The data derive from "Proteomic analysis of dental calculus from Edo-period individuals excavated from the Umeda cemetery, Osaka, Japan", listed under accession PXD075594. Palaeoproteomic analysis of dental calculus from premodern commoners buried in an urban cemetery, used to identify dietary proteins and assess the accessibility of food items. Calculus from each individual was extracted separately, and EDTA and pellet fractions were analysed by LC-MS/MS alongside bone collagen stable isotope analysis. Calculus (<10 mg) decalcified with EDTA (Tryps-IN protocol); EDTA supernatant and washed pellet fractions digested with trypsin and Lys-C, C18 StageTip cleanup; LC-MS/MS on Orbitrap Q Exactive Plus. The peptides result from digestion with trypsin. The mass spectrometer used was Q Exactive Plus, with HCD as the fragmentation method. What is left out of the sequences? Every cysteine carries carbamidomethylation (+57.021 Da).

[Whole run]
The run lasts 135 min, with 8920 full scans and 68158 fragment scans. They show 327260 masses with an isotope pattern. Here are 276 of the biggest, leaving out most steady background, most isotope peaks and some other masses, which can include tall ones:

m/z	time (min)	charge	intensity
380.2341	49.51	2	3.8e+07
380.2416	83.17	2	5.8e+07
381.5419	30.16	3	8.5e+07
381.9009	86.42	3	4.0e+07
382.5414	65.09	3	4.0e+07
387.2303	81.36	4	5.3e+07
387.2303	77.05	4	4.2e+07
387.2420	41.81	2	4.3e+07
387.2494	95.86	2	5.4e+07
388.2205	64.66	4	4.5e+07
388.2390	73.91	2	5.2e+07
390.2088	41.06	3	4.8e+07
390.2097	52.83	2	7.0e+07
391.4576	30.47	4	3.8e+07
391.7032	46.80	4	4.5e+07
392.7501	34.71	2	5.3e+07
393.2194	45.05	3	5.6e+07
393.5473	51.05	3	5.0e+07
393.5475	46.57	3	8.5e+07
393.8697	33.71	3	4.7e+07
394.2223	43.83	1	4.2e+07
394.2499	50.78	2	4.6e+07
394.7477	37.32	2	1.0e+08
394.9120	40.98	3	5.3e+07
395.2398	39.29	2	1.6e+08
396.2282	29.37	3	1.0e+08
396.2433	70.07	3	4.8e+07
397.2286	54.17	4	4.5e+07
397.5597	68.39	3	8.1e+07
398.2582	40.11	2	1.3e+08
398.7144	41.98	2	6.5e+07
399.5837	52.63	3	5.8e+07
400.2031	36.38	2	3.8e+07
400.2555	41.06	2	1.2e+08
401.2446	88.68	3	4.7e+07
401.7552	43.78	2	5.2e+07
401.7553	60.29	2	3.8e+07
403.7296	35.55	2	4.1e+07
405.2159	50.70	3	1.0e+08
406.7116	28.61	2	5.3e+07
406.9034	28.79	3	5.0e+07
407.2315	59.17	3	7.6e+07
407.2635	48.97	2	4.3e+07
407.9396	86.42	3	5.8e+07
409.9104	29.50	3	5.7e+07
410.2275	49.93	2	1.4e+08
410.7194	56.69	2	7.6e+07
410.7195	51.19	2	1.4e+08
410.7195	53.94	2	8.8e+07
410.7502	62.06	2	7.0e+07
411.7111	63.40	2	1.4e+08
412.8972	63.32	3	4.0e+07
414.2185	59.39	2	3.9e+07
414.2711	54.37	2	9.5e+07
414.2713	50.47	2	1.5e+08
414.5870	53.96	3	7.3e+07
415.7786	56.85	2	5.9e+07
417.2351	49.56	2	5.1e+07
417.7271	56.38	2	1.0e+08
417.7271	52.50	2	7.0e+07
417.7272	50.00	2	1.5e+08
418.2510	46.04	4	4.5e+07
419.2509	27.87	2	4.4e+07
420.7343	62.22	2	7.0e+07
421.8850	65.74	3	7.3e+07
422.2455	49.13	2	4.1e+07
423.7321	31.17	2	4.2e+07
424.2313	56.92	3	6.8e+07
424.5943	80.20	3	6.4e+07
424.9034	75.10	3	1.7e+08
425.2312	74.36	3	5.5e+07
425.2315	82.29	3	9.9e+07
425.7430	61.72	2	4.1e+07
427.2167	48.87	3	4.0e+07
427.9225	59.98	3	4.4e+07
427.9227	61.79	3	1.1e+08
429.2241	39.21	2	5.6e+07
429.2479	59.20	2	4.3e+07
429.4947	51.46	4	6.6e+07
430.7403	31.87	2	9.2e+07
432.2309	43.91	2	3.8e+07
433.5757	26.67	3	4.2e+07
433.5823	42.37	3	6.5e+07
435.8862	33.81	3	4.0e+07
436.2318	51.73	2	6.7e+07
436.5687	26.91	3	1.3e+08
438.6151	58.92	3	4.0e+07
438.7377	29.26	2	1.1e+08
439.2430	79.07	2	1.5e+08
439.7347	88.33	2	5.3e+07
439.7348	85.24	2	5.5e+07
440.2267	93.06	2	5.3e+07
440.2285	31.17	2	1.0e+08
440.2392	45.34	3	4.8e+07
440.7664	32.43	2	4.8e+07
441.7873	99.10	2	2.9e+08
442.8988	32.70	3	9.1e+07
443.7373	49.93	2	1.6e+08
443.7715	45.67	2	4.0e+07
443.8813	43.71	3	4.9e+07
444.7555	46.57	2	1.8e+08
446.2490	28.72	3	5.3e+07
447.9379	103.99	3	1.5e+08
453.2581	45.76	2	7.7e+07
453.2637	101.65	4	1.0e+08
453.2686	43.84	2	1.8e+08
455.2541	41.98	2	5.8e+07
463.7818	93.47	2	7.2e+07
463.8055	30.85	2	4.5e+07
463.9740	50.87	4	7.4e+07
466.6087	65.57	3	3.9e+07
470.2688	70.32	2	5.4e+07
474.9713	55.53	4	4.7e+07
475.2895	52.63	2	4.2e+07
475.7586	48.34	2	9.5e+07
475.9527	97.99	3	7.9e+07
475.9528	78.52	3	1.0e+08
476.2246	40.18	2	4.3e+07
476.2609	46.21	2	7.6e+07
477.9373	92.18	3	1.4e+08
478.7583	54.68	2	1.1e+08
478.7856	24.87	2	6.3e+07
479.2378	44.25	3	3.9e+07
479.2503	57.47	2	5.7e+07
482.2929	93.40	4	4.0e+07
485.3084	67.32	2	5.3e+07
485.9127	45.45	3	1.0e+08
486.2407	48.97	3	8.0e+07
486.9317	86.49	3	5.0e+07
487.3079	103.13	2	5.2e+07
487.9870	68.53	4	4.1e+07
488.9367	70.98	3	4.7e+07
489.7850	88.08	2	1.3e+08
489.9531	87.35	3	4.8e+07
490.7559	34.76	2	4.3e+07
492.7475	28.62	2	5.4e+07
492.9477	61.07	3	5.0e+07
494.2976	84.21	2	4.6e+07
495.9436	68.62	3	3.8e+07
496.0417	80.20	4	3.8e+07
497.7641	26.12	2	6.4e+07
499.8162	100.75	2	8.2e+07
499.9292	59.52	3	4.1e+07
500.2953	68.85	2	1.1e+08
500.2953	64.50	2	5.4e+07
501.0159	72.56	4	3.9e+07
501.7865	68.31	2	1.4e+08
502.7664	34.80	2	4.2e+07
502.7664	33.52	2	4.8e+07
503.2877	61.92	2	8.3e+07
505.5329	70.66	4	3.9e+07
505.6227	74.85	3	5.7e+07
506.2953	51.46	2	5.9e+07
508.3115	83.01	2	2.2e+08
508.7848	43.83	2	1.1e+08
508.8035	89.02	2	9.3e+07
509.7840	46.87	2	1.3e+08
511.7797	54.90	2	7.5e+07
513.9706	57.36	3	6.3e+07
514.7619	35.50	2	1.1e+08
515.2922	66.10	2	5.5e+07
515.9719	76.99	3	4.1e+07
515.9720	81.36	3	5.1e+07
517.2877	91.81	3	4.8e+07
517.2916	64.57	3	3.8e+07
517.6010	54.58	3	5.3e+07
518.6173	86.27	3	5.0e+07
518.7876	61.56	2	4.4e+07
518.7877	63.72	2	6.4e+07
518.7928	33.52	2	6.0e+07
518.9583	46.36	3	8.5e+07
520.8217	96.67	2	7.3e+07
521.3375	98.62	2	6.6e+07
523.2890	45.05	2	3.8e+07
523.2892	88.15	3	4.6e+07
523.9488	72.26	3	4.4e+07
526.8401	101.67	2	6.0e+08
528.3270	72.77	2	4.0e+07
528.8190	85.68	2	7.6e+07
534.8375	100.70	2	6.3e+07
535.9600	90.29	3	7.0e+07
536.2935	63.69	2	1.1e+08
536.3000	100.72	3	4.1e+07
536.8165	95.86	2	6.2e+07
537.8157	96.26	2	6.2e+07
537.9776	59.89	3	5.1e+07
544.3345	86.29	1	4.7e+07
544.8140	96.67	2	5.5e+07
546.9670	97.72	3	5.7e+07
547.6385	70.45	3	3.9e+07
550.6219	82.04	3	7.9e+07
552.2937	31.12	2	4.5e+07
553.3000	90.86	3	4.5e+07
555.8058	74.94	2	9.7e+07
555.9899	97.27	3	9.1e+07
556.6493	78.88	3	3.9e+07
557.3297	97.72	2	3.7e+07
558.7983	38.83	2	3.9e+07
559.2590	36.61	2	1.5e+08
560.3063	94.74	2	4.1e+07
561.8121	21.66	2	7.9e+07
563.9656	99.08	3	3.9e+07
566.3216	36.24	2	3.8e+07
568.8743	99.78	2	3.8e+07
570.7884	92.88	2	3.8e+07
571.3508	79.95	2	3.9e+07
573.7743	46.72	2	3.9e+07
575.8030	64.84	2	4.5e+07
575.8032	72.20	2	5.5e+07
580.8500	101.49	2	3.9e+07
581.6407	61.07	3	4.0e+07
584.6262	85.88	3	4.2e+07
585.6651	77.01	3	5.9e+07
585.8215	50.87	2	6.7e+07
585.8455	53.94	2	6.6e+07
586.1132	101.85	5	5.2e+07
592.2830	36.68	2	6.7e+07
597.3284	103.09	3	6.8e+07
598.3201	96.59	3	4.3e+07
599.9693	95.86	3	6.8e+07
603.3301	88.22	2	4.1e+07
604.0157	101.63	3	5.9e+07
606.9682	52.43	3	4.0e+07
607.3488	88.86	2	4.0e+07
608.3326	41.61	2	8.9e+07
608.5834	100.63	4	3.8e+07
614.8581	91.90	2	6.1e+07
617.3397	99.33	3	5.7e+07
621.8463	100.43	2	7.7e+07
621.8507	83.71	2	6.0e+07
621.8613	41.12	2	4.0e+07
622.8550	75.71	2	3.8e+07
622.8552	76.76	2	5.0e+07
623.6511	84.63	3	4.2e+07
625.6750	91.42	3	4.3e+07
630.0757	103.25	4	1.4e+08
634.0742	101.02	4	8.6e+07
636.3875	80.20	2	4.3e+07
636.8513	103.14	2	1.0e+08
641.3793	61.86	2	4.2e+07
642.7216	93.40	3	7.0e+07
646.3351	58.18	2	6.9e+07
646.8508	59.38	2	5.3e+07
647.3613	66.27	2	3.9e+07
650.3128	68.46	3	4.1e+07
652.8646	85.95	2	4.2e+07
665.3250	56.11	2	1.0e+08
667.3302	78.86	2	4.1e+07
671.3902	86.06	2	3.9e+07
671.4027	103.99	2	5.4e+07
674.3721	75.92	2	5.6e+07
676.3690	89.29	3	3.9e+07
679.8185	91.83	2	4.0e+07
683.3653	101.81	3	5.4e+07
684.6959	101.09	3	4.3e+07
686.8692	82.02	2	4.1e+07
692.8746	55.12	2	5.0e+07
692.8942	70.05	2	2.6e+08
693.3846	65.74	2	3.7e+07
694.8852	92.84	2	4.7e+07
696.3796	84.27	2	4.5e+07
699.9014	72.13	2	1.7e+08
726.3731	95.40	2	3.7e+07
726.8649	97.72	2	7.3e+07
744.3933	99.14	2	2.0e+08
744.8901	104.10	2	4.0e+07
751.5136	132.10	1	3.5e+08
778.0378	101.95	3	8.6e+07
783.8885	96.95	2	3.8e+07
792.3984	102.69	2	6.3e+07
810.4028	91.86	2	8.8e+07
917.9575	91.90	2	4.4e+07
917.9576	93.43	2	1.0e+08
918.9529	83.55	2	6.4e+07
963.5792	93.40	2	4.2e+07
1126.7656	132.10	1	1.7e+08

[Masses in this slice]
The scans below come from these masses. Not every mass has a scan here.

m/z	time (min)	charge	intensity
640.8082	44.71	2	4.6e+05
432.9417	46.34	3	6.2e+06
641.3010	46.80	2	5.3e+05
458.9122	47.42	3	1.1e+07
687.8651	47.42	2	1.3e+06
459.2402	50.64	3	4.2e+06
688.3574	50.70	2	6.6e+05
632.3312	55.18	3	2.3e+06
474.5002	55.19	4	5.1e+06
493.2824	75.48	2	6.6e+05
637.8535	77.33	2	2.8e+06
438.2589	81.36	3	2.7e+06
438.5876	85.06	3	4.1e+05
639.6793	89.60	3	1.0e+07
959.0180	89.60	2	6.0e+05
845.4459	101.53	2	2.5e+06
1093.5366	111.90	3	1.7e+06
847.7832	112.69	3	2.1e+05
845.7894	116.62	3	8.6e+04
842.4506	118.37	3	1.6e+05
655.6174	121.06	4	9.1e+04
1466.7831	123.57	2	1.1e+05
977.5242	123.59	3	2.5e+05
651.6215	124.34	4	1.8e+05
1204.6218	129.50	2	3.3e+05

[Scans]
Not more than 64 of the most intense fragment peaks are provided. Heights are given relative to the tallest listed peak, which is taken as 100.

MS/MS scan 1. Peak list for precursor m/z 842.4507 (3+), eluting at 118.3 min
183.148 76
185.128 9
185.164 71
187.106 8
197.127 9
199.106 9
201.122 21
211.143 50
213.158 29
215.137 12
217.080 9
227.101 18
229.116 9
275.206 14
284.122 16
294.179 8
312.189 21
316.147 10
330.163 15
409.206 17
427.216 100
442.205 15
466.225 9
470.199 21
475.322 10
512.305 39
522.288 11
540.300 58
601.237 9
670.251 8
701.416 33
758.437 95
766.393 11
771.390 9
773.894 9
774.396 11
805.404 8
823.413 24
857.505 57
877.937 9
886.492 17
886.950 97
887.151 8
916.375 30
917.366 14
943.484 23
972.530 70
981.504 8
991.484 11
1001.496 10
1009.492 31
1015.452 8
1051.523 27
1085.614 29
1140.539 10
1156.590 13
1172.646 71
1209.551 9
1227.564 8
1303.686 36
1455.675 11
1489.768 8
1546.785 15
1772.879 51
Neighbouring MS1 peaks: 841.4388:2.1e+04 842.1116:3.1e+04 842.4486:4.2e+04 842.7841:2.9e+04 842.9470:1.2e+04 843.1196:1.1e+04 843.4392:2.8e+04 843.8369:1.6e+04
Interpretation: IVPLTDIPEGWMSLDVGPETVKK selected as M+1
P(correct): 99%
Also possible: n/a
Fragment matches: 183.148 is internal PL-CO, 185.164 is a2, 197.127 is internal VP, 199.106 is internal PE-CO, 201.122 is internal SL, 211.143 is internal PL, 213.158 is b2, 215.137 is internal LT, 217.080 is internal TD, 227.101 is internal PE, 229.116 is internal DI, 275.206 is y2, 284.122 is internal PEG, 294.179 is internal PLT-H2O, 312.189 is internal PLT, 316.147 is internal SLD, 330.163 is internal LTD, 427.216 is internal PLTD, 470.199 is internal PEGW, 475.322 is y4, 540.300 is internal PLTDI, 601.237 is internal PEGWM, 701.416 is y6, 758.437 is y7, 771.390 is y21+++, 773.894 is y14++, 774.396 is y14++ isotope, 857.505 is y8, 877.937 is y16-H2O++, 886.950 is y16++, 943.484 is y17++, 972.530 is y9, 1051.523 is y19++, 1085.614 is y10, 1156.590 is y21++, 1172.646 is y11, 1303.686 is y12, 1489.768 is y13, 1546.785 is y14, 1772.879 is y16

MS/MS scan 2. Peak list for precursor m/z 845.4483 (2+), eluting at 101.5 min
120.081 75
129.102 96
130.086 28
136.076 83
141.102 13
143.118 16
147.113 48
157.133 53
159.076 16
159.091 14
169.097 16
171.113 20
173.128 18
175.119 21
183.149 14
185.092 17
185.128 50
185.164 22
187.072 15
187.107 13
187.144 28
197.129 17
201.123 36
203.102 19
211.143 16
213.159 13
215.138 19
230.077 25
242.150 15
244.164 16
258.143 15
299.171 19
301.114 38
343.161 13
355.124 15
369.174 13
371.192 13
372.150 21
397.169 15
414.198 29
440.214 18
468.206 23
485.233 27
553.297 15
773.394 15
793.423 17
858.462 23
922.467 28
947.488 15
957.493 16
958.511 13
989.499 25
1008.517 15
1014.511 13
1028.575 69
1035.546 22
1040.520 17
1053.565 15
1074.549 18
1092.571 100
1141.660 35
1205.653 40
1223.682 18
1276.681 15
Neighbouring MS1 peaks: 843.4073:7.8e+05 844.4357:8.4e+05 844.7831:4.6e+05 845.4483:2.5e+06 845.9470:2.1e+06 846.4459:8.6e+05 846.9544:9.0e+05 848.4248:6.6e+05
Interpretation: ALNDALGIERGLM(ox)TTV
P(correct): 99%
Also possible: n/a
Fragment matches: 157.133 is a2, 185.128 is b2, 201.123 is y2-H2O, 242.150 is internal ALG, 299.171 is b3, 301.114 is internal NDA, 343.161 is internal LND, 397.169 is b4-NH3, 414.198 is b4, 468.206 is b5-NH3, 485.233 is b5, 793.423 is y7, 858.462 is y8-CH4SO, 922.467 is y8, 1028.575 is y10-CH4SO, 1035.546 is y9, 1053.565 is b10, 1074.549 is y10-H2O, 1092.571 is y10, 1141.660 is y11-CH4SO, 1205.653 is y11, 1223.682 is b12, 1276.681 is y12

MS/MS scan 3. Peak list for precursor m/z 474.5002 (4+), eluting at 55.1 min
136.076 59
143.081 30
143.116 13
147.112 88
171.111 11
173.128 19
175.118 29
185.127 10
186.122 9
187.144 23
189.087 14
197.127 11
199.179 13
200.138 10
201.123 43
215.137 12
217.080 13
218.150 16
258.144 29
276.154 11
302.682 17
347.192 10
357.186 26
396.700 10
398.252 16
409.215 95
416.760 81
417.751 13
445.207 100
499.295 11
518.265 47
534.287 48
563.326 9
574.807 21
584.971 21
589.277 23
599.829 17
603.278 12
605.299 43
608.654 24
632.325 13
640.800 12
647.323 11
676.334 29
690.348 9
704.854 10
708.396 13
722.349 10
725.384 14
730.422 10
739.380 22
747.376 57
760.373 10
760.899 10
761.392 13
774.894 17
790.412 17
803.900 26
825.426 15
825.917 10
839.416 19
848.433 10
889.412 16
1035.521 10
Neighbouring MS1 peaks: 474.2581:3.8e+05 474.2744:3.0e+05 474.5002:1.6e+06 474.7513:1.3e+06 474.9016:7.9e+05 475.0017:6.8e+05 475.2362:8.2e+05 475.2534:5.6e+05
Interpretation: AAVRAYDLSTCRALAEK
P(correct): 99%
Also possible: n/a
Fragment matches: 136.076 is Imm-Y, 143.081 is b2, 147.112 is y1, 258.144 is y2-H2O, 276.154 is y2, 347.192 is y3, 398.252 is b4, 518.265 is y9++, 574.807 is y10++, 584.971 is y15+++, 608.654 is y16+++, 632.325 is y11++, 704.854 is y12-H2O++, 747.376 is b7, 774.894 is b14++, 1035.521 is y9

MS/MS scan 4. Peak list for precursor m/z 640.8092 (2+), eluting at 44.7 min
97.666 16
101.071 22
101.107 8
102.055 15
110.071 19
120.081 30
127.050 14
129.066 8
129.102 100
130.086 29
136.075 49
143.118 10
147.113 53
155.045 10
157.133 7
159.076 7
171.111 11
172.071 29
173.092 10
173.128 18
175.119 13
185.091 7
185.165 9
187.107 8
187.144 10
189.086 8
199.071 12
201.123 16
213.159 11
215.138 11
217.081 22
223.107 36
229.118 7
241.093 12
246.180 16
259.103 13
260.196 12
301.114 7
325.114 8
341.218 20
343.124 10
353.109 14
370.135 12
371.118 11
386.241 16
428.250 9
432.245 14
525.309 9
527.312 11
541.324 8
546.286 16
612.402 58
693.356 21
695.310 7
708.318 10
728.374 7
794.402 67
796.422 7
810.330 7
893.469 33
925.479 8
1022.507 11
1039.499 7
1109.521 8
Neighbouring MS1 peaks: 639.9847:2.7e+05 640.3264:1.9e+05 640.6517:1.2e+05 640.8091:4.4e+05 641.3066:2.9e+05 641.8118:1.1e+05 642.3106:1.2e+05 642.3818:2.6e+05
Interpretation: GNSEVTFNGEVK
P(correct): 99%
Also possible: n/a
Fragment matches: 101.107 is Imm-K, 102.055 is Imm-E, 120.081 is Imm-F, 129.102 is y1-H2O, 130.086 is y1-NH3, 147.113 is y1, 155.045 is b2-NH3, 172.071 is b2, 241.093 is b3-H2O, 246.180 is y2, 259.103 is b3, 301.114 is internal NGE, 370.135 is b4-H2O, 371.118 is b4-NH3, 432.245 is y4, 546.286 is y5, 693.356 is y6, 794.402 is y7, 893.469 is y8, 1022.507 is y9

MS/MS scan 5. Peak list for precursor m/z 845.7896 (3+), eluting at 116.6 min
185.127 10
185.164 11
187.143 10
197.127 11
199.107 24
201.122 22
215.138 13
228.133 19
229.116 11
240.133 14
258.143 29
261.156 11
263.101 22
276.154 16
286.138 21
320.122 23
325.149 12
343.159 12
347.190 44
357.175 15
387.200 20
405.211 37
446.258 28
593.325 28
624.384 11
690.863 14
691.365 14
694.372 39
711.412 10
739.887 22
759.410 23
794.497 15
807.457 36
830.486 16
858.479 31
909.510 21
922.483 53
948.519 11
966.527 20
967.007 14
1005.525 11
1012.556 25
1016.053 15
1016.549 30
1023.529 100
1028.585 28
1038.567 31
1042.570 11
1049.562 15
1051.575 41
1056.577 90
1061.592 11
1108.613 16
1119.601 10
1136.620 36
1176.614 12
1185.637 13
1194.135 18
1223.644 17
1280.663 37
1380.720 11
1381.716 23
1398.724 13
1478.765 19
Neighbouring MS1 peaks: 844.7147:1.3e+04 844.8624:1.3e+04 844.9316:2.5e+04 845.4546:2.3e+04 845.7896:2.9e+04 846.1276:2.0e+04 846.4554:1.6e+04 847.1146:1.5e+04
Interpretation: FDGLAVRVPTPTGSLTDLTFVAEK selected as M+1
P(correct): 99%
Also possible: n/a
Fragment matches: 185.127 is internal LA, 187.143 is internal LT-CO, 197.127 is internal VP, 199.107 is internal PT, 201.122 is internal SL, 215.138 is internal LT, 229.116 is internal DL, 258.143 is y2-H2O, 263.101 is b2, 276.154 is y2, 286.138 is internal DGL, 320.122 is b3, 343.159 is internal PTGS, 347.190 is y3, 357.175 is internal DGLA, 446.258 is y4, 593.325 is y5, 690.863 is b14-H2O++, 691.365 is y13++, 694.372 is y6, 739.887 is y14++, 759.410 is b7, 807.457 is y7, 830.486 is a8, 858.479 is b8, 922.483 is y8, 966.527 is y18++, 1005.525 is y9-H2O, 1016.053 is y19++, 1016.549 is y19++ isotope, 1023.529 is y9, 1028.585 is a10, 1038.567 is b10-H2O, 1042.570 is y20-H2O++, 1051.575 is y20++, 1056.577 is b10, 1136.620 is y10, 1194.135 is y23++, 1223.644 is y11, 1280.663 is y12, 1380.720 is b14-H2O, 1381.716 is y13, 1398.724 is b14, 1478.765 is y14

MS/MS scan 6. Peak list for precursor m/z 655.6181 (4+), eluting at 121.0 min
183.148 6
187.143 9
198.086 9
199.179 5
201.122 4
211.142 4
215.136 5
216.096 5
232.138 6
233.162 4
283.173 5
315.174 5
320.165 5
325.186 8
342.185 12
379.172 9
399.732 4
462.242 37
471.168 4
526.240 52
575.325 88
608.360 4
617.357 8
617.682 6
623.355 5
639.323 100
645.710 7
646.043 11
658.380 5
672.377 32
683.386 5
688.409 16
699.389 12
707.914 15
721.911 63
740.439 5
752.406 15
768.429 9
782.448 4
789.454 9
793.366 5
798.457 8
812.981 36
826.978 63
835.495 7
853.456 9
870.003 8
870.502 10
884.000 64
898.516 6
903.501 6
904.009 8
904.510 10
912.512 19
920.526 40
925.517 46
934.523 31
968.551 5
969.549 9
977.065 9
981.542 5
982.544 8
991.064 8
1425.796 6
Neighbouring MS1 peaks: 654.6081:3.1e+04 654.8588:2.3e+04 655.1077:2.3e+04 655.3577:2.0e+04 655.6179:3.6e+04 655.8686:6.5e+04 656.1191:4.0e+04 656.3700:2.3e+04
Interpretation: ANRPFLVFIREVPLNTIIFM(ox)GR
P(correct): 99%
Also possible: n/a
Fragment matches: 183.148 is internal PL-CO, 187.143 is internal TI-CO, 198.086 is internal NT-H2O, 211.142 is internal PL, 215.136 is internal TI, 216.096 is internal NT, 232.138 is y2, 315.174 is y3-CH4SO, 320.165 is y5++, 325.186 is internal PLN, 342.185 is b3, 379.172 is y3, 399.732 is b7++, 462.242 is y4-CH4SO, 526.240 is y4, 575.325 is y5-CH4SO, 623.355 is b16+++, 639.323 is y5, 672.377 is b11++, 688.409 is y6-CH4SO, 699.389 is b6, 721.911 is b12++, 752.406 is y6, 789.454 is y7-CH4SO, 798.457 is b7, 826.978 is b14++, 853.456 is y7, 884.000 is b15++, 903.501 is y8-CH4SO, 925.517 is b16-H2O++, 934.523 is b16++, 982.544 is b17-NH3++, 991.064 is b17++, 1425.796 is b12-NH3

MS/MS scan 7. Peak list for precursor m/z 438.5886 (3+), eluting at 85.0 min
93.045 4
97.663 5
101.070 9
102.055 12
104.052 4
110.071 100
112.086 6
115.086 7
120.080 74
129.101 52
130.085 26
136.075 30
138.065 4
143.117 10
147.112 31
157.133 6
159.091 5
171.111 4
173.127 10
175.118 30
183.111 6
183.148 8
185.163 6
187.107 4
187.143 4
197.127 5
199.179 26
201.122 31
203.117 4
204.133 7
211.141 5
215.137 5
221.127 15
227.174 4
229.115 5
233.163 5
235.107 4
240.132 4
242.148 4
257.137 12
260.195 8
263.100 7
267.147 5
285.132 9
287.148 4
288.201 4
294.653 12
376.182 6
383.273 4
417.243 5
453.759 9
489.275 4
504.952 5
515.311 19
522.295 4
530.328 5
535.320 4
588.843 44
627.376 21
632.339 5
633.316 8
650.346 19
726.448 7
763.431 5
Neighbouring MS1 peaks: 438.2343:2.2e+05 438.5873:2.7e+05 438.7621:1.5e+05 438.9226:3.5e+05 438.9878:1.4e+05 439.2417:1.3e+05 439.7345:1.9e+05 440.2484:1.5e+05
Interpretation: HFFRVPLIQ(deam)R
P(correct): 98%
Also possible: n/a
Fragment matches: 110.071 is Imm-H, 112.086 is Imm-R-NH3, 120.080 is Imm-F, 175.118 is y1, 183.148 is internal PL-CO, 197.127 is internal VP, 199.179 is internal LI-CO, 211.141 is internal PL, 227.174 is internal LI, 257.137 is a2, 285.132 is b2, 294.653 is b4++, 417.243 is y3, 515.311 is y8++, 530.328 is y4, 588.843 is y9++, 627.376 is y5, 726.448 is y6

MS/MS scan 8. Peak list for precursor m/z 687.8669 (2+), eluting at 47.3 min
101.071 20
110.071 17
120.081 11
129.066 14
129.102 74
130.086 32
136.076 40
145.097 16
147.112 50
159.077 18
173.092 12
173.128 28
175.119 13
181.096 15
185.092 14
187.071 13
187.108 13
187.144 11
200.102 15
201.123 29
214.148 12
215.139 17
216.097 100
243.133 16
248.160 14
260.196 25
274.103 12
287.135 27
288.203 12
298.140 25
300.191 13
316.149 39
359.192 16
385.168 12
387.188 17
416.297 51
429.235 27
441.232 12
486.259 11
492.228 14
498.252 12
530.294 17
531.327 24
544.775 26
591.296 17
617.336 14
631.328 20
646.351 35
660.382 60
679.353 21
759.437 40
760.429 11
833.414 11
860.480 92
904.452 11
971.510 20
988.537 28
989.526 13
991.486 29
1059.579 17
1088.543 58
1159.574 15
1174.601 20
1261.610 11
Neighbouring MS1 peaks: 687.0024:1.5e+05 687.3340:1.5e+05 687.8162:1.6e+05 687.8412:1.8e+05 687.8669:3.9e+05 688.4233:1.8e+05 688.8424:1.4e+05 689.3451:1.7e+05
Interpretation: LSDAQTIDDLRK
P(correct): 99%
Also possible: n/a
Fragment matches: 101.071 is Imm-Q, 129.102 is y1-H2O, 130.086 is y1-NH3, 147.112 is y1, 173.128 is a2, 201.123 is b2, 274.103 is internal SDA, 298.140 is b3-H2O, 316.149 is b3, 359.192 is a4, 387.188 is b4, 416.297 is y3, 486.259 is y8-NH3++, 530.294 is y9++, 531.327 is y4, 631.328 is y11++, 646.351 is y5, 679.353 is parent-NH3++, 759.437 is y6, 860.480 is y7, 971.510 is y8-NH3, 988.537 is y8, 1059.579 is y9, 1174.601 is y10

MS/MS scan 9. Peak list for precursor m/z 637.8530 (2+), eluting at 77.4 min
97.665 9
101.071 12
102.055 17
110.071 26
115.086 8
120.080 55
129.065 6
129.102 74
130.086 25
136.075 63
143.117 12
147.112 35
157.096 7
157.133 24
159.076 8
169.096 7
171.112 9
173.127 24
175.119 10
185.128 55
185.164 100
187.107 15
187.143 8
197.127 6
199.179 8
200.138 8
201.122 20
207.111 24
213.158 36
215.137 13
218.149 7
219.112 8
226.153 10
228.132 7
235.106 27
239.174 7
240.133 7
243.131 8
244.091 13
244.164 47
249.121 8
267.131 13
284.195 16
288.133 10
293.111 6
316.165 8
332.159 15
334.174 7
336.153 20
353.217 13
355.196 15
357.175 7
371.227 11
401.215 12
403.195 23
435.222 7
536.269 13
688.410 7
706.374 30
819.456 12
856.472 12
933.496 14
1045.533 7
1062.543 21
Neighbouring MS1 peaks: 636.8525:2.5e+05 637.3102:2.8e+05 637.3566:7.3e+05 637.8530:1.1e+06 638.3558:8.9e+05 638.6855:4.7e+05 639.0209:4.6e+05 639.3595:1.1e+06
Interpretation: VIENIGIYEPK
P(correct): 99%
Also possible: n/a
Fragment matches: 102.055 is Imm-E, 129.102 is y1-H2O, 130.086 is y1-NH3, 136.075 is Imm-Y, 147.112 is y1, 185.164 is a2, 213.158 is b2, 226.153 is y2-H2O, 244.164 is y2, 284.195 is internal IGI, 334.174 is internal GIY, 355.196 is y3-H2O, 357.175 is internal IEN, 536.269 is y4, 706.374 is y6, 819.456 is y7, 933.496 is y8, 1062.543 is y9

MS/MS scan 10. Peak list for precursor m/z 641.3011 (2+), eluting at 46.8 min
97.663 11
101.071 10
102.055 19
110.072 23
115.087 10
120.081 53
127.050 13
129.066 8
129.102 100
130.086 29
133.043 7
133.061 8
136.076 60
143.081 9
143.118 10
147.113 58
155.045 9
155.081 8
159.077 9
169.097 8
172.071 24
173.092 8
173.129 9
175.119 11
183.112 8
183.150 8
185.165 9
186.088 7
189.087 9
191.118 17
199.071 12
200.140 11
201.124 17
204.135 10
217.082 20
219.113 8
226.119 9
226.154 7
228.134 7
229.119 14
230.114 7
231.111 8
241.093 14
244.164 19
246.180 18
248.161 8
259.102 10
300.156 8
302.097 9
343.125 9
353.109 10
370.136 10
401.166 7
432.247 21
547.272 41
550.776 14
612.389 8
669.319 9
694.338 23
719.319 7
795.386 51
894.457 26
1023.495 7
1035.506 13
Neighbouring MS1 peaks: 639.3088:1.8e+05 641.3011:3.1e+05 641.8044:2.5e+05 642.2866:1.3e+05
Compared with scan 4, the neutral mass is about 0.98 Da heavier. Recurring here: that scan's b2, b3, y1, y2 and y4. Shifted by that mass: scan 4's y5 to 547.272, y6 to 694.338, y7 to 795.386, y8 to 894.457, y9 to 1023.495.
Interpretation: GNSEVTFN(deam)GEVK
P(correct): 99%
Also possible: n/a
Fragment matches: 102.055 is Imm-E, 120.081 is Imm-F, 129.102 is y1-H2O, 130.086 is y1-NH3, 147.113 is y1, 155.045 is b2-NH3, 172.071 is b2, 231.111 is a3, 241.093 is b3-H2O, 246.180 is y2, 259.102 is b3, 302.097 is internal N(deam)GE, 370.136 is b4-H2O, 401.166 is internal N(deam)GEV, 432.247 is y4, 547.272 is y5, 694.338 is y6, 795.386 is y7, 894.457 is y8, 1023.495 is y9

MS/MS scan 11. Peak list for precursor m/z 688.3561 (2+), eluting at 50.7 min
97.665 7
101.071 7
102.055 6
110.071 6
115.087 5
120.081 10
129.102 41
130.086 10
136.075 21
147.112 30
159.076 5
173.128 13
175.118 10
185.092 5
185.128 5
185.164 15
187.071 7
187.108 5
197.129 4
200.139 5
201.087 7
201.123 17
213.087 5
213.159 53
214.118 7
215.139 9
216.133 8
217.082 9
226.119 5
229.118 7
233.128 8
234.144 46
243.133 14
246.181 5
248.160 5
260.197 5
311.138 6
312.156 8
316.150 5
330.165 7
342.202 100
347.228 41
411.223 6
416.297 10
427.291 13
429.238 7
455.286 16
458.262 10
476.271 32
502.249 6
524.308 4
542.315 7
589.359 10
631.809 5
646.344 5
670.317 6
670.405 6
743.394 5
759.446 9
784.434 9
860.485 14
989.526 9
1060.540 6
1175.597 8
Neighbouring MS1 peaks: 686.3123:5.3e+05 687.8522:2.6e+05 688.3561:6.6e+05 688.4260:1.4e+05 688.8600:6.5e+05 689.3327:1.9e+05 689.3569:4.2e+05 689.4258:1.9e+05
Against scan 8, the neutral mass is about 0.98 Da heavier. Shared peaks include scan 8's b2, b3, y1, y3, y5, y6 and y7. Shifted by that mass, divided by the ion's charge: scan 8's y8 to 989.526, y10 to 1175.597, y11++ to 631.809.
Interpretation: LSDAQ(deam)TIDDLRK
P(correct): 99%
Also possible: n/a
Fragment matches: 129.102 is y1-H2O, 130.086 is y1-NH3, 147.112 is y1, 173.128 is a2, 201.123 is b2, 316.150 is b3, 416.297 is y3, 631.809 is y11++, 646.344 is y5, 759.446 is y6, 860.485 is y7, 989.526 is y8, 1175.597 is y10

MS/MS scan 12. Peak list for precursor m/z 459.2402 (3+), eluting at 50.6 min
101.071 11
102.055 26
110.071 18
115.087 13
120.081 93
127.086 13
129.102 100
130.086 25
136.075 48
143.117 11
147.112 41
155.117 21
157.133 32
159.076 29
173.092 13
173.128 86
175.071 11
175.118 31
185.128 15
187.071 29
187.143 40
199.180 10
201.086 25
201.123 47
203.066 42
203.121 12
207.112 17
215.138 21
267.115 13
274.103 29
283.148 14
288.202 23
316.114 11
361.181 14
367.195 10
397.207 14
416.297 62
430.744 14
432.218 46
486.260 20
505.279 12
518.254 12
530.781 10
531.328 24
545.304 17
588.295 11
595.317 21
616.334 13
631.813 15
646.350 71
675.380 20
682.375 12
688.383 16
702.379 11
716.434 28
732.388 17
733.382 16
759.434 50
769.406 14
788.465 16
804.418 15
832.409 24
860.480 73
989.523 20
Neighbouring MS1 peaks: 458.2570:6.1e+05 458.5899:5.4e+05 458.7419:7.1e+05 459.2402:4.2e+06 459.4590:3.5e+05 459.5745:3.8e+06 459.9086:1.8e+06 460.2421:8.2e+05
Same neutral mass as scan 11, in a different charge state and at about the same time. Shared peaks include that scan's b2, y1, y3, y5, y6, y7, y8 and y11++.
Interpretation: LSDAQ(deam)TIDDLRK
P(correct): 99%
Also possible: n/a
Fragment matches: 129.102 is y1-H2O, 130.086 is y1-NH3, 147.112 is y1, 173.128 is a2, 201.123 is b2, 274.103 is internal SDA, 316.114 is internal DAQ(deam), 416.297 is y3, 430.744 is y7++, 486.260 is y8-H2O++, 530.781 is y9++, 531.328 is y4, 588.295 is y10++, 631.813 is y11++, 646.350 is y5, 759.434 is y6, 860.480 is y7, 989.523 is y8

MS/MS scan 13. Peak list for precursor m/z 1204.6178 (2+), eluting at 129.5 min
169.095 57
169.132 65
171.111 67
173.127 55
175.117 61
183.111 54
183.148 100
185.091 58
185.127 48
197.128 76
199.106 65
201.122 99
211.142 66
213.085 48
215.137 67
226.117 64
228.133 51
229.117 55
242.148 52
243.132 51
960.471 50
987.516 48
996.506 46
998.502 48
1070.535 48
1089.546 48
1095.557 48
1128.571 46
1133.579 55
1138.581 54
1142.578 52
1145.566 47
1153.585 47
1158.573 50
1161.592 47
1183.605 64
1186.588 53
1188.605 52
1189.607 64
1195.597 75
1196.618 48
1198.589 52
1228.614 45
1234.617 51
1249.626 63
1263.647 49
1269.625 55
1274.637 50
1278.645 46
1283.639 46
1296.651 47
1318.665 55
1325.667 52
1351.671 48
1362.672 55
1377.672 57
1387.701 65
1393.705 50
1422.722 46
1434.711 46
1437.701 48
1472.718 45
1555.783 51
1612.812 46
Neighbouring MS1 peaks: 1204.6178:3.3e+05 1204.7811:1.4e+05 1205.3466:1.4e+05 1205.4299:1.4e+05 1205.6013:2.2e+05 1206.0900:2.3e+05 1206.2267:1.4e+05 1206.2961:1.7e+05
Interpretation: no confident match

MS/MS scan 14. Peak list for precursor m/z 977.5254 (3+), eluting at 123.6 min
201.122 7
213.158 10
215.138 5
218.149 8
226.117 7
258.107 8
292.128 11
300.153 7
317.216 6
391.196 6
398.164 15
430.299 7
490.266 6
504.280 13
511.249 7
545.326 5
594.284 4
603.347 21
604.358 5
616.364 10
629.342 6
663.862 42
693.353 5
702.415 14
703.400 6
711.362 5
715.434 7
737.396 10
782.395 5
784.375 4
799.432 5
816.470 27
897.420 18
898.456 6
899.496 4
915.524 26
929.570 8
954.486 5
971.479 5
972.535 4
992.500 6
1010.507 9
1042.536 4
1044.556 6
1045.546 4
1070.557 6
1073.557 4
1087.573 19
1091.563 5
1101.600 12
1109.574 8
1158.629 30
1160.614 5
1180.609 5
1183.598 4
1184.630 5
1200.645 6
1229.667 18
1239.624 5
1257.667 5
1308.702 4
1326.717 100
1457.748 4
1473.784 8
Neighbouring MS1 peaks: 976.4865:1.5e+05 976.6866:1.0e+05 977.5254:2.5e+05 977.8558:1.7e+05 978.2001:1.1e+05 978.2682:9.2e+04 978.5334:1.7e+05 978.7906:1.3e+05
Interpretation: VIYQVVNVGDLGEAFPAGGDITVADIVAK
P(correct): 99%
Also possible: n/a
Fragment matches: 201.122 is y2-NH3, 213.158 is b2, 215.138 is internal IT, 218.149 is y2, 226.117 is internal PAG, 258.107 is internal GEA, 292.128 is internal YQ, 300.153 is internal LGE, 317.216 is y3, 391.196 is internal YQV, 398.164 is internal PAGGD, 430.299 is y4, 490.266 is internal YQVV, 504.280 is b4, 511.249 is internal PAGGDI, 545.326 is y5, 603.347 is b5, 616.364 is y6, 663.862 is y14++, 702.415 is b6, 715.434 is y7, 737.396 is y15++, 799.432 is b7-NH3, 915.524 is b8, 929.570 is y9, 971.479 is y20-NH3++, 972.535 is b9, 1070.557 is b10-NH3, 1087.573 is b10, 1101.600 is y11, 1158.629 is y12, 1200.645 is b11, 1229.667 is y13, 1257.667 is b12, 1308.702 is y14-H2O, 1326.717 is y14, 1457.748 is b14, 1473.784 is y15

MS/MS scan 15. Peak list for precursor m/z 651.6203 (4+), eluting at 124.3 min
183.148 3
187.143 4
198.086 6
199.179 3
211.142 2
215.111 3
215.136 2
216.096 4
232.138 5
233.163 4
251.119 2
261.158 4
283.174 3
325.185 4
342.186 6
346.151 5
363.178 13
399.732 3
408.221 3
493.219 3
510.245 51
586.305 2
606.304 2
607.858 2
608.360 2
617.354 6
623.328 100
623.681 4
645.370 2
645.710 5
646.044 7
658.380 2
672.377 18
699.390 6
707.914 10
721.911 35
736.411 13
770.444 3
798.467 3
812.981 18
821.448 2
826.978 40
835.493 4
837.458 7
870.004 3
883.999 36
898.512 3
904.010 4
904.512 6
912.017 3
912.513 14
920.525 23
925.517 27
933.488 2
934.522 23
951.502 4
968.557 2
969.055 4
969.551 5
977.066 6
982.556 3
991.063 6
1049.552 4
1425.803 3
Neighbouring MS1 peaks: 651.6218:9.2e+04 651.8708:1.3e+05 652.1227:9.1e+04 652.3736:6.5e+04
Compared with scan 6, the neutral mass is about 15.99 Da lighter. Shared peaks include scan 6's b7++, b11++, b12++, b14++, b15++, b16++, b17++ and y2. Shifted by that mass: that scan's y3 to 363.178, y4 to 510.245, y5 to 623.328, y6 to 736.411, y7 to 837.458.
Interpretation: ANRPFLVFIREVPLNTIIFMGR
P(correct): 99%
Also possible: n/a
Fragment matches: 183.148 is internal PL-CO, 187.143 is internal TI-CO, 198.086 is internal NT-H2O, 211.142 is internal PL, 215.111 is y2-NH3, 215.136 is internal TI, 216.096 is internal NT, 232.138 is y2, 233.163 is internal FL-CO, 261.158 is internal FL, 325.185 is internal PLN, 342.186 is b3, 346.151 is y3-NH3, 363.178 is y3, 399.732 is b7++, 493.219 is y4-NH3, 510.245 is y4, 586.305 is b5, 606.304 is y5-NH3, 607.858 is b10++, 608.360 is b10++ isotope, 623.328 is y5, 672.377 is b11++, 699.390 is b6, 721.911 is b12++, 736.411 is y6, 770.444 is b13++, 821.448 is y14-NH3++, 826.978 is b14++, 837.458 is y7, 883.999 is b15++, 925.517 is b16-H2O++, 933.488 is y8-H2O, 934.522 is b16++, 951.502 is y8, 982.556 is b17-NH3++, 991.063 is b17++

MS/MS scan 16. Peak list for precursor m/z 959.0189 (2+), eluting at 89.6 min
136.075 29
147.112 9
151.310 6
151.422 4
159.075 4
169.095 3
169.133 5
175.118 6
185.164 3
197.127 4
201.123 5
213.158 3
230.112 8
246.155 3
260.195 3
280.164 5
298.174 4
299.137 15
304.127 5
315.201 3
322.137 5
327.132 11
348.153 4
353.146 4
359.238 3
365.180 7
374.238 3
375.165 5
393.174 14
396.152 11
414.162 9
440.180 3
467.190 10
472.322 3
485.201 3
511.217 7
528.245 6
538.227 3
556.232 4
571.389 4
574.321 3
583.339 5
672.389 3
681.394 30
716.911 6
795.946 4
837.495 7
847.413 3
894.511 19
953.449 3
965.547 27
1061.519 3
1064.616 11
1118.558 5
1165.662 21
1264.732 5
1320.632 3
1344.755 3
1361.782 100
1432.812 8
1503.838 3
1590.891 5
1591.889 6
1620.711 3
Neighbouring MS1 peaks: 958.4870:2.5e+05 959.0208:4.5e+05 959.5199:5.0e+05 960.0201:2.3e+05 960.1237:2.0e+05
Interpretation: YYSAAPVTVAGHEVLLAR
P(correct): 99%
Also possible: n/a
Fragment matches: 136.075 is Imm-Y, 159.075 is internal SA, 169.095 is internal AP, 169.133 is internal PV-CO, 175.118 is y1, 185.164 is internal VL-CO, 197.127 is internal PV, 201.123 is internal VT, 213.158 is internal VL, 230.112 is internal SAA, 246.155 is y2, 280.164 is internal PVT-H2O, 298.174 is internal PVT, 299.137 is a2, 304.127 is internal YSA-H2O, 322.137 is internal YSA, 327.132 is b2, 359.238 is y3, 393.174 is internal YSAA, 396.152 is b3-H2O, 414.162 is b3, 467.190 is b4-H2O, 472.322 is y4, 485.201 is b4, 528.245 is a5, 538.227 is b5-H2O, 556.232 is b5, 571.389 is y5, 583.339 is y11++, 672.389 is y13-H2O++, 681.394 is y13++, 716.911 is y14++, 795.946 is y16++, 837.495 is y7, 894.511 is y8, 965.547 is y9, 1064.616 is y10, 1165.662 is y11, 1264.732 is y12, 1344.755 is y13-NH3, 1361.782 is y13, 1432.812 is y14, 1590.891 is y16, 1591.889 is y16 isotope

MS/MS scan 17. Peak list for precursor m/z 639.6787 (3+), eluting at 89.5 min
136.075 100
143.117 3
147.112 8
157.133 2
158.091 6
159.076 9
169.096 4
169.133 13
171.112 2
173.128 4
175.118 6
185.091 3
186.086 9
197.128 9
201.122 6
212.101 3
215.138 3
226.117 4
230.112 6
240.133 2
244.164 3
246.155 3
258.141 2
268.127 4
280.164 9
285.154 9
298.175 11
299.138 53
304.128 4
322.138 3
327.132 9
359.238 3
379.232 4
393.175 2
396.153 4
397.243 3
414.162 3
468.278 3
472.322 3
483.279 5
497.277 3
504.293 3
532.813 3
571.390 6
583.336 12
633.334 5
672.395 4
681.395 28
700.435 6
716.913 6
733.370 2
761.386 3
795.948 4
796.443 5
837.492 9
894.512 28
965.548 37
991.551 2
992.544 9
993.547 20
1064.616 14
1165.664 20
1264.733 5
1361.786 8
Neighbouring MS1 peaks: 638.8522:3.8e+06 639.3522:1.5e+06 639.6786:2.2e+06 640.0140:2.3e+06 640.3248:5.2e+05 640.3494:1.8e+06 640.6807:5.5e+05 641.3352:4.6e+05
The same neutral mass as scan 16, in a different charge state and at about the same time. The peaks in common include scan 16's y10, y11, y11++, y12, y13, y13++, y14++ and y16++.
Interpretation: YYSAAPVTVAGHEVLLAR
P(correct): 99%
Also possible: n/a
Fragment matches: 136.075 is Imm-Y, 143.117 is internal VA-CO, 158.091 is y1-NH3, 159.076 is internal SA, 169.096 is internal AP, 169.133 is internal PV-CO, 171.112 is internal VA, 173.128 is internal VT-CO, 175.118 is y1, 197.128 is internal PV, 201.122 is internal VT, 212.101 is internal SAA-H2O, 230.112 is internal SAA, 240.133 is internal AAP, 246.155 is y2, 280.164 is internal PVT-H2O, 298.175 is internal PVT, 299.138 is a2, 304.128 is internal YSA-H2O, 322.138 is internal YSA, 327.132 is b2, 359.238 is y3, 393.175 is internal YSAA, 396.153 is b3-H2O, 397.243 is internal PVTV, 414.162 is b3, 468.278 is internal PVTVA, 472.322 is y4, 483.279 is y9++, 532.813 is y10++, 571.390 is y5, 583.336 is y11++, 672.395 is y13-H2O++, 681.395 is y13++, 700.435 is y6, 716.913 is y14++, 795.948 is y16++, 796.443 is y16++ isotope, 837.492 is y7, 894.512 is y8, 965.548 is y9, 1064.616 is y10, 1165.664 is y11, 1264.733 is y12, 1361.786 is y13

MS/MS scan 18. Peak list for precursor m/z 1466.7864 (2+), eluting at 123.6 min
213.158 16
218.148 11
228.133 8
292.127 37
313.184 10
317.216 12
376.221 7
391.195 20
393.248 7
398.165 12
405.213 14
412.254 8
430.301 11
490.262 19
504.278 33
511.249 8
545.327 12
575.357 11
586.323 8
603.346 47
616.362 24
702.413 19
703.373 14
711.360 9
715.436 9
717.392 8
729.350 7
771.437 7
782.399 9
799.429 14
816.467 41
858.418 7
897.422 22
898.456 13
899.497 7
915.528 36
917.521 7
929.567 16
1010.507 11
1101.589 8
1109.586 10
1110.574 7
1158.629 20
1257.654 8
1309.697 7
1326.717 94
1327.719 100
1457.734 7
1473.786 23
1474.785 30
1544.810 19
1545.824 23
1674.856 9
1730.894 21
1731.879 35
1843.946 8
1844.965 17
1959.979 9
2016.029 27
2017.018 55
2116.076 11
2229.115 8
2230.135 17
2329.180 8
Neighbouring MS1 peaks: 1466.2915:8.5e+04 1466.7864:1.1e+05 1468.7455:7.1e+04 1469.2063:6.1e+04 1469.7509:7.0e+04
Interpretation: VIYQVVNVGDLGEAFPAGGDITVADIVAK selected as M+2
P(correct): 99%
Also possible: n/a
Fragment matches: 213.158 is b2, 218.148 is y2, 228.133 is internal QV, 292.127 is internal YQ, 313.184 is internal VVN, 317.216 is y3, 376.221 is b3, 391.195 is internal YQV, 398.165 is internal PAGGD, 405.213 is internal IYQ, 412.254 is internal VVNV, 430.301 is y4, 490.262 is internal YQVV, 504.278 is b4, 511.249 is internal PAGGDI, 545.327 is y5, 586.323 is b5-NH3, 603.346 is b5, 616.362 is y6, 702.413 is b6, 715.436 is y7, 799.429 is b7-NH3, 816.467 is b7, 915.528 is b8, 929.567 is y9, 1158.629 is y12, 1309.697 is y14-NH3, 1326.717 is y14, 1327.719 is y14 isotope, 1473.786 is y15, 1474.785 is y15 isotope, 1544.810 is y16, 1545.824 is y16 isotope, 1730.894 is y18, 1843.946 is y19, 1844.965 is y19 isotope, 2016.029 is y21, 2017.018 is y21 isotope, 2229.115 is y23, 2230.135 is y23 isotope

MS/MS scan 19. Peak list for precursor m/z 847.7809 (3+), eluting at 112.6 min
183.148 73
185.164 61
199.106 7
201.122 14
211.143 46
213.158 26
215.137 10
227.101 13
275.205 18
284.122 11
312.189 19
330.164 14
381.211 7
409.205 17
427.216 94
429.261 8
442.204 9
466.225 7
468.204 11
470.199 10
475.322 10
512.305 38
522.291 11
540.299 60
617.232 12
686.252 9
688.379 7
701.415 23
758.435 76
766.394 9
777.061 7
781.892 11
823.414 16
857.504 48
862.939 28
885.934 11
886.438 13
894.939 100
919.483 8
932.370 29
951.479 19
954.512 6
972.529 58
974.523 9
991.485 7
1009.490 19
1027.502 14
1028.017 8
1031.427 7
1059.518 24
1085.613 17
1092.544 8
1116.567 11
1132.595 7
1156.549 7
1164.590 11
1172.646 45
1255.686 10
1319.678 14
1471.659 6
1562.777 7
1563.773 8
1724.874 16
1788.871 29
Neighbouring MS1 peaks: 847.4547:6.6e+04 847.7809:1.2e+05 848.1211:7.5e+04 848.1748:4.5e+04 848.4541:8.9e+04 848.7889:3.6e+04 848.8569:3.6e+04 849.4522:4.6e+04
Interpretation: IVPLTDIPEGWM(ox)SLDVGPETVKK selected as M+1
P(correct): 99%
Also possible: n/a
Fragment matches: 183.148 is internal PL-CO, 185.164 is a2, 199.106 is internal PE-CO, 201.122 is internal SL, 211.143 is internal PL, 213.158 is b2, 215.137 is internal LT, 227.101 is internal PE, 275.205 is y2, 284.122 is internal PEG, 312.189 is internal PLT, 330.164 is internal LTD, 427.216 is internal PLTD, 470.199 is internal PEGW, 475.322 is y4, 540.299 is internal PLTDI, 617.232 is internal PEGWM(ox), 701.415 is y6, 758.435 is y7, 781.892 is y14++, 857.504 is y8, 862.939 is y16-CH4SO++, 885.934 is y16-H2O++, 886.438 is y16-H2O++ isotope, 894.939 is y16++, 919.483 is y17-CH4SO++, 951.479 is y17++, 954.512 is y9-H2O, 972.529 is y9, 1059.518 is y19++, 1085.613 is y10, 1164.590 is y21++, 1172.646 is y11, 1255.686 is y12-CH4SO, 1319.678 is y12, 1562.777 is y14, 1563.773 is y14 isotope, 1724.874 is y16-CH4SO, 1788.871 is y16

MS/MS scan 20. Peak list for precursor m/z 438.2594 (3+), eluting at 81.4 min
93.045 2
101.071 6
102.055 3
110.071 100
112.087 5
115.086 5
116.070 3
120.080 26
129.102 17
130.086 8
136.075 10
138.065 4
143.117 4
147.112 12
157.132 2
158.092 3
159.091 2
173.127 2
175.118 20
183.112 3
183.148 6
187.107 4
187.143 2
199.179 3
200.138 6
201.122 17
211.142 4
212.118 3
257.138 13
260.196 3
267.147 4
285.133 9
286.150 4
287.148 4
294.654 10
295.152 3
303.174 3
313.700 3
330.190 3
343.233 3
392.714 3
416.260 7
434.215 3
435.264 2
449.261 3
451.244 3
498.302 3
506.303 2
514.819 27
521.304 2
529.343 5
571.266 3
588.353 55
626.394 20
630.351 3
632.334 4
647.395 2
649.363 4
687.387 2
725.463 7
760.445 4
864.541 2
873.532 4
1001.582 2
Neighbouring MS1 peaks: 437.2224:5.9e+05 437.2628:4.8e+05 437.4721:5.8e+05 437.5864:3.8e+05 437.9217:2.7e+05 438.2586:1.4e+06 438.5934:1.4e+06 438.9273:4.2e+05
Relative to scan 7, this peptide measures about 0.99 Da lighter. Recurring here: scan 7's b2, b4++ and y1. Moved by the same mass, divided by the ion's charge: that scan's y3 to 416.260, y4 to 529.343, y5 to 626.394, y6 to 725.463, y8++ to 514.819.
Interpretation: HFFRVPLIQR
P(correct): 99%
Also possible: n/a
Fragment matches: 101.071 is Imm-Q, 110.071 is Imm-H, 112.087 is Imm-R-NH3, 120.080 is Imm-F, 158.092 is y1-NH3, 175.118 is y1, 183.148 is internal PL-CO, 211.142 is internal PL, 257.138 is a2, 285.133 is b2, 286.150 is y2-NH3, 294.654 is b4++, 303.174 is y2, 313.700 is y5++, 392.714 is b6++, 416.260 is y3, 449.261 is b7++, 451.244 is internal FFR, 506.303 is y8-NH3++, 514.819 is y8++, 529.343 is y4, 588.353 is y9++, 626.394 is y5, 725.463 is y6, 864.541 is y7-NH3

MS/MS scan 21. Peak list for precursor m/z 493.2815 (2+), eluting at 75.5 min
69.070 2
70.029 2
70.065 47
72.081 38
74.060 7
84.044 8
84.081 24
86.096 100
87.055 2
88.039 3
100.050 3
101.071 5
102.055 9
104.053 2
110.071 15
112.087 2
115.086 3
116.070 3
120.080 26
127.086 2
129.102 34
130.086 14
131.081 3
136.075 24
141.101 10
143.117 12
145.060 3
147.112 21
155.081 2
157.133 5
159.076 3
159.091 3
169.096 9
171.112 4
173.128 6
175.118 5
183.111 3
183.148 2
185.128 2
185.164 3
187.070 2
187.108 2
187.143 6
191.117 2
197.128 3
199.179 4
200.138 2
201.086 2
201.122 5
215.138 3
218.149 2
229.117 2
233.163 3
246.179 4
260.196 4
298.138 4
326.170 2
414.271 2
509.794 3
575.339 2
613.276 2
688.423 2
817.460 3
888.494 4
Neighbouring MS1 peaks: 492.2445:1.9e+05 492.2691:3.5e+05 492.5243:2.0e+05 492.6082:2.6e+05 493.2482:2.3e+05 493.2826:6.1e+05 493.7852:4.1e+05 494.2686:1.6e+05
Interpretation: PAEISDLIK
P(correct): 99%
Also possible: n/a
Fragment matches: 70.065 is Imm-P, 84.044 is Imm-E-H2O, 84.081 is Imm-K-NH3, 86.096 is Imm-L/I, 88.039 is Imm-D, 102.055 is Imm-E, 129.102 is y1-H2O, 130.086 is y1-NH3, 141.101 is a2, 147.112 is y1, 169.096 is b2, 173.128 is internal IS-CO, 183.111 is internal IS-H2O, 201.086 is internal AE, 201.122 is internal IS, 229.117 is internal DL, 260.196 is y2, 298.138 is b3, 575.339 is y5, 613.276 is b6, 688.423 is y6, 817.460 is y7, 888.494 is y8

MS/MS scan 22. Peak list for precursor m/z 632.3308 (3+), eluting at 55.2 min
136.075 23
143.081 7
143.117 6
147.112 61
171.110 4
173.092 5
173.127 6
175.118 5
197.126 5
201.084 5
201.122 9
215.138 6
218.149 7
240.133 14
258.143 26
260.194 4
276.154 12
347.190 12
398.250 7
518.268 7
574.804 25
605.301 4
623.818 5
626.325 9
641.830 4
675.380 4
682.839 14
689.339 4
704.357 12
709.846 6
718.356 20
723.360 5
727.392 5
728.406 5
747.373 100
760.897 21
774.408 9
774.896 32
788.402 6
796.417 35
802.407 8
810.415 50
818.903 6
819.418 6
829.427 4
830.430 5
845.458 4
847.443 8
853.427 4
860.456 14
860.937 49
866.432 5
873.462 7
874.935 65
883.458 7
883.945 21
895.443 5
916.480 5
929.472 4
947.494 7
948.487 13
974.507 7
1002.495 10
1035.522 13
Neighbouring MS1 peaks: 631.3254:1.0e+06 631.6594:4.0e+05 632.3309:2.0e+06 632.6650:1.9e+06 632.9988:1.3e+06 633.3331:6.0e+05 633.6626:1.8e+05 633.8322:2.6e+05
Same neutral mass as scan 3, in a different charge state and at about the same time. Recurring here: that scan's b7, b14++, y1, y2, y3, y9, y9++ and y10++.
Interpretation: AAVRAYDLSTCRALAEK
P(correct): 99%
Also possible: n/a
Fragment matches: 136.075 is Imm-Y, 143.081 is b2, 143.117 is internal AV-CO, 147.112 is y1, 171.110 is internal AV, 173.092 is internal AE-CO, 173.127 is internal LS-CO, 201.084 is internal AE, 201.122 is internal LS, 258.143 is y2-H2O, 276.154 is y2, 347.190 is y3, 398.250 is b4, 518.268 is y9++, 574.804 is y10++, 626.325 is parent-H2O+++, 682.839 is b12++, 709.846 is b13-NH3++, 718.356 is b13++, 747.373 is b7, 774.896 is b14++, 810.415 is b15++, 818.903 is y14-NH3++, 829.427 is y7-H2O, 847.443 is y7, 860.456 is b8, 874.935 is b16++, 929.472 is b9-H2O, 947.494 is b9, 948.487 is y8, 1035.522 is y9

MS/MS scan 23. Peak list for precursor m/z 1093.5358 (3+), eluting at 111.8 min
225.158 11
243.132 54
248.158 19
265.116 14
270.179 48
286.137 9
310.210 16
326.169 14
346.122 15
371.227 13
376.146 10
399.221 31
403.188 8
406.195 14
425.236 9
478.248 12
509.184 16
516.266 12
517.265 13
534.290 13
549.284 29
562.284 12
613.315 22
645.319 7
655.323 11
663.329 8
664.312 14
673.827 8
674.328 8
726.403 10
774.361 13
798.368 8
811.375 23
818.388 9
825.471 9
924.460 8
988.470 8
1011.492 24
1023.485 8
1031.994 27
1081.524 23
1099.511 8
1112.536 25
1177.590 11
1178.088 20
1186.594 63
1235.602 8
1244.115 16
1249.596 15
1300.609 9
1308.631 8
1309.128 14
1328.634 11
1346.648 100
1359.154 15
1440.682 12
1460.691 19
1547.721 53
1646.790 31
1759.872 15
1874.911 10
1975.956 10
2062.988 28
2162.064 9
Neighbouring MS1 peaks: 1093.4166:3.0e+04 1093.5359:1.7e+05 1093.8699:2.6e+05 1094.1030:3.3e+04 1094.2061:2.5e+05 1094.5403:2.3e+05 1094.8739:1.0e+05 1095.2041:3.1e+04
Interpretation: GVLEYTEDPIVSTDIVSNPHTSIFDATETK
P(correct): 99%
Also possible: n/a
Fragment matches: 243.132 is internal LE, 248.158 is y2, 265.116 is internal YT, 270.179 is b3, 310.210 is internal PIV, 326.169 is internal DPI, 346.122 is internal TED, 371.227 is a4, 399.221 is b4, 406.195 is y7++, 425.236 is internal DPIV, 478.248 is y4, 509.184 is internal YTED, 534.290 is a5, 549.284 is y5, 562.284 is b5, 613.315 is internal PIVSTD, 645.319 is b6-H2O, 663.329 is b6, 664.312 is y6, 673.827 is y12++, 674.328 is y12++ isotope, 774.361 is y14++, 811.375 is y7, 924.460 is y8, 988.470 is y18++, 1011.492 is y9, 1023.485 is y19-NH3++, 1031.994 is y19++, 1081.524 is y20++, 1112.536 is y10, 1177.590 is y22-H2O++, 1178.088 is y22-NH3++, 1186.594 is y22++, 1235.602 is y23-NH3++, 1244.115 is y23++, 1249.596 is y11, 1308.631 is y24++, 1309.128 is y24++ isotope, 1328.634 is y12-H2O, 1346.648 is y12, 1359.154 is y25++, 1440.682 is y26++, 1460.691 is y13, 1547.721 is y14, 1646.790 is y15, 1759.872 is y16, 1874.911 is y17, 1975.956 is y18, 2062.988 is y19, 2162.064 is y20

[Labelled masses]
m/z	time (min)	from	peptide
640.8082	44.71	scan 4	GNSEVTFNGEVK
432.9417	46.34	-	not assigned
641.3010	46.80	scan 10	GNSEVTFN(deam)GEVK
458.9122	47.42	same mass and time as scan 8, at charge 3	LSDAQTIDDLRK
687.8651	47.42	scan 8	LSDAQTIDDLRK
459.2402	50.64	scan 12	LSDAQ(deam)TIDDLRK
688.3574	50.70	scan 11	LSDAQ(deam)TIDDLRK
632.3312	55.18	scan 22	AAVRAYDLSTCRALAEK
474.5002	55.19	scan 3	AAVRAYDLSTCRALAEK
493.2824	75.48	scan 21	PAEISDLIK
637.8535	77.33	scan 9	VIENIGIYEPK
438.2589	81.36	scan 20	HFFRVPLIQR
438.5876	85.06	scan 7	HFFRVPLIQ(deam)R
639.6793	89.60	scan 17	YYSAAPVTVAGHEVLLAR
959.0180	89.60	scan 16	YYSAAPVTVAGHEVLLAR
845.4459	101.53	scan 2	ALNDALGIERGLM(ox)TTV
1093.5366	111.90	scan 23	GVLEYTEDPIVSTDIVSNPHTSIFDATETK
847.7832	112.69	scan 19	IVPLTDIPEGWM(ox)SLDVGPETVKK selected as M+1
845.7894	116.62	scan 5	FDGLAVRVPTPTGSLTDLTFVAEK selected as M+1
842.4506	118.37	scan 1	IVPLTDIPEGWMSLDVGPETVKK selected as M+1
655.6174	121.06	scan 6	ANRPFLVFIREVPLNTIIFM(ox)GR
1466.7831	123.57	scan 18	VIYQVVNVGDLGEAFPAGGDITVADIVAK selected as M+2
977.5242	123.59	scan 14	VIYQVVNVGDLGEAFPAGGDITVADIVAK
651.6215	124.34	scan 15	ANRPFLVFIREVPLNTIIFMGR
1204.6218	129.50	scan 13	not assigned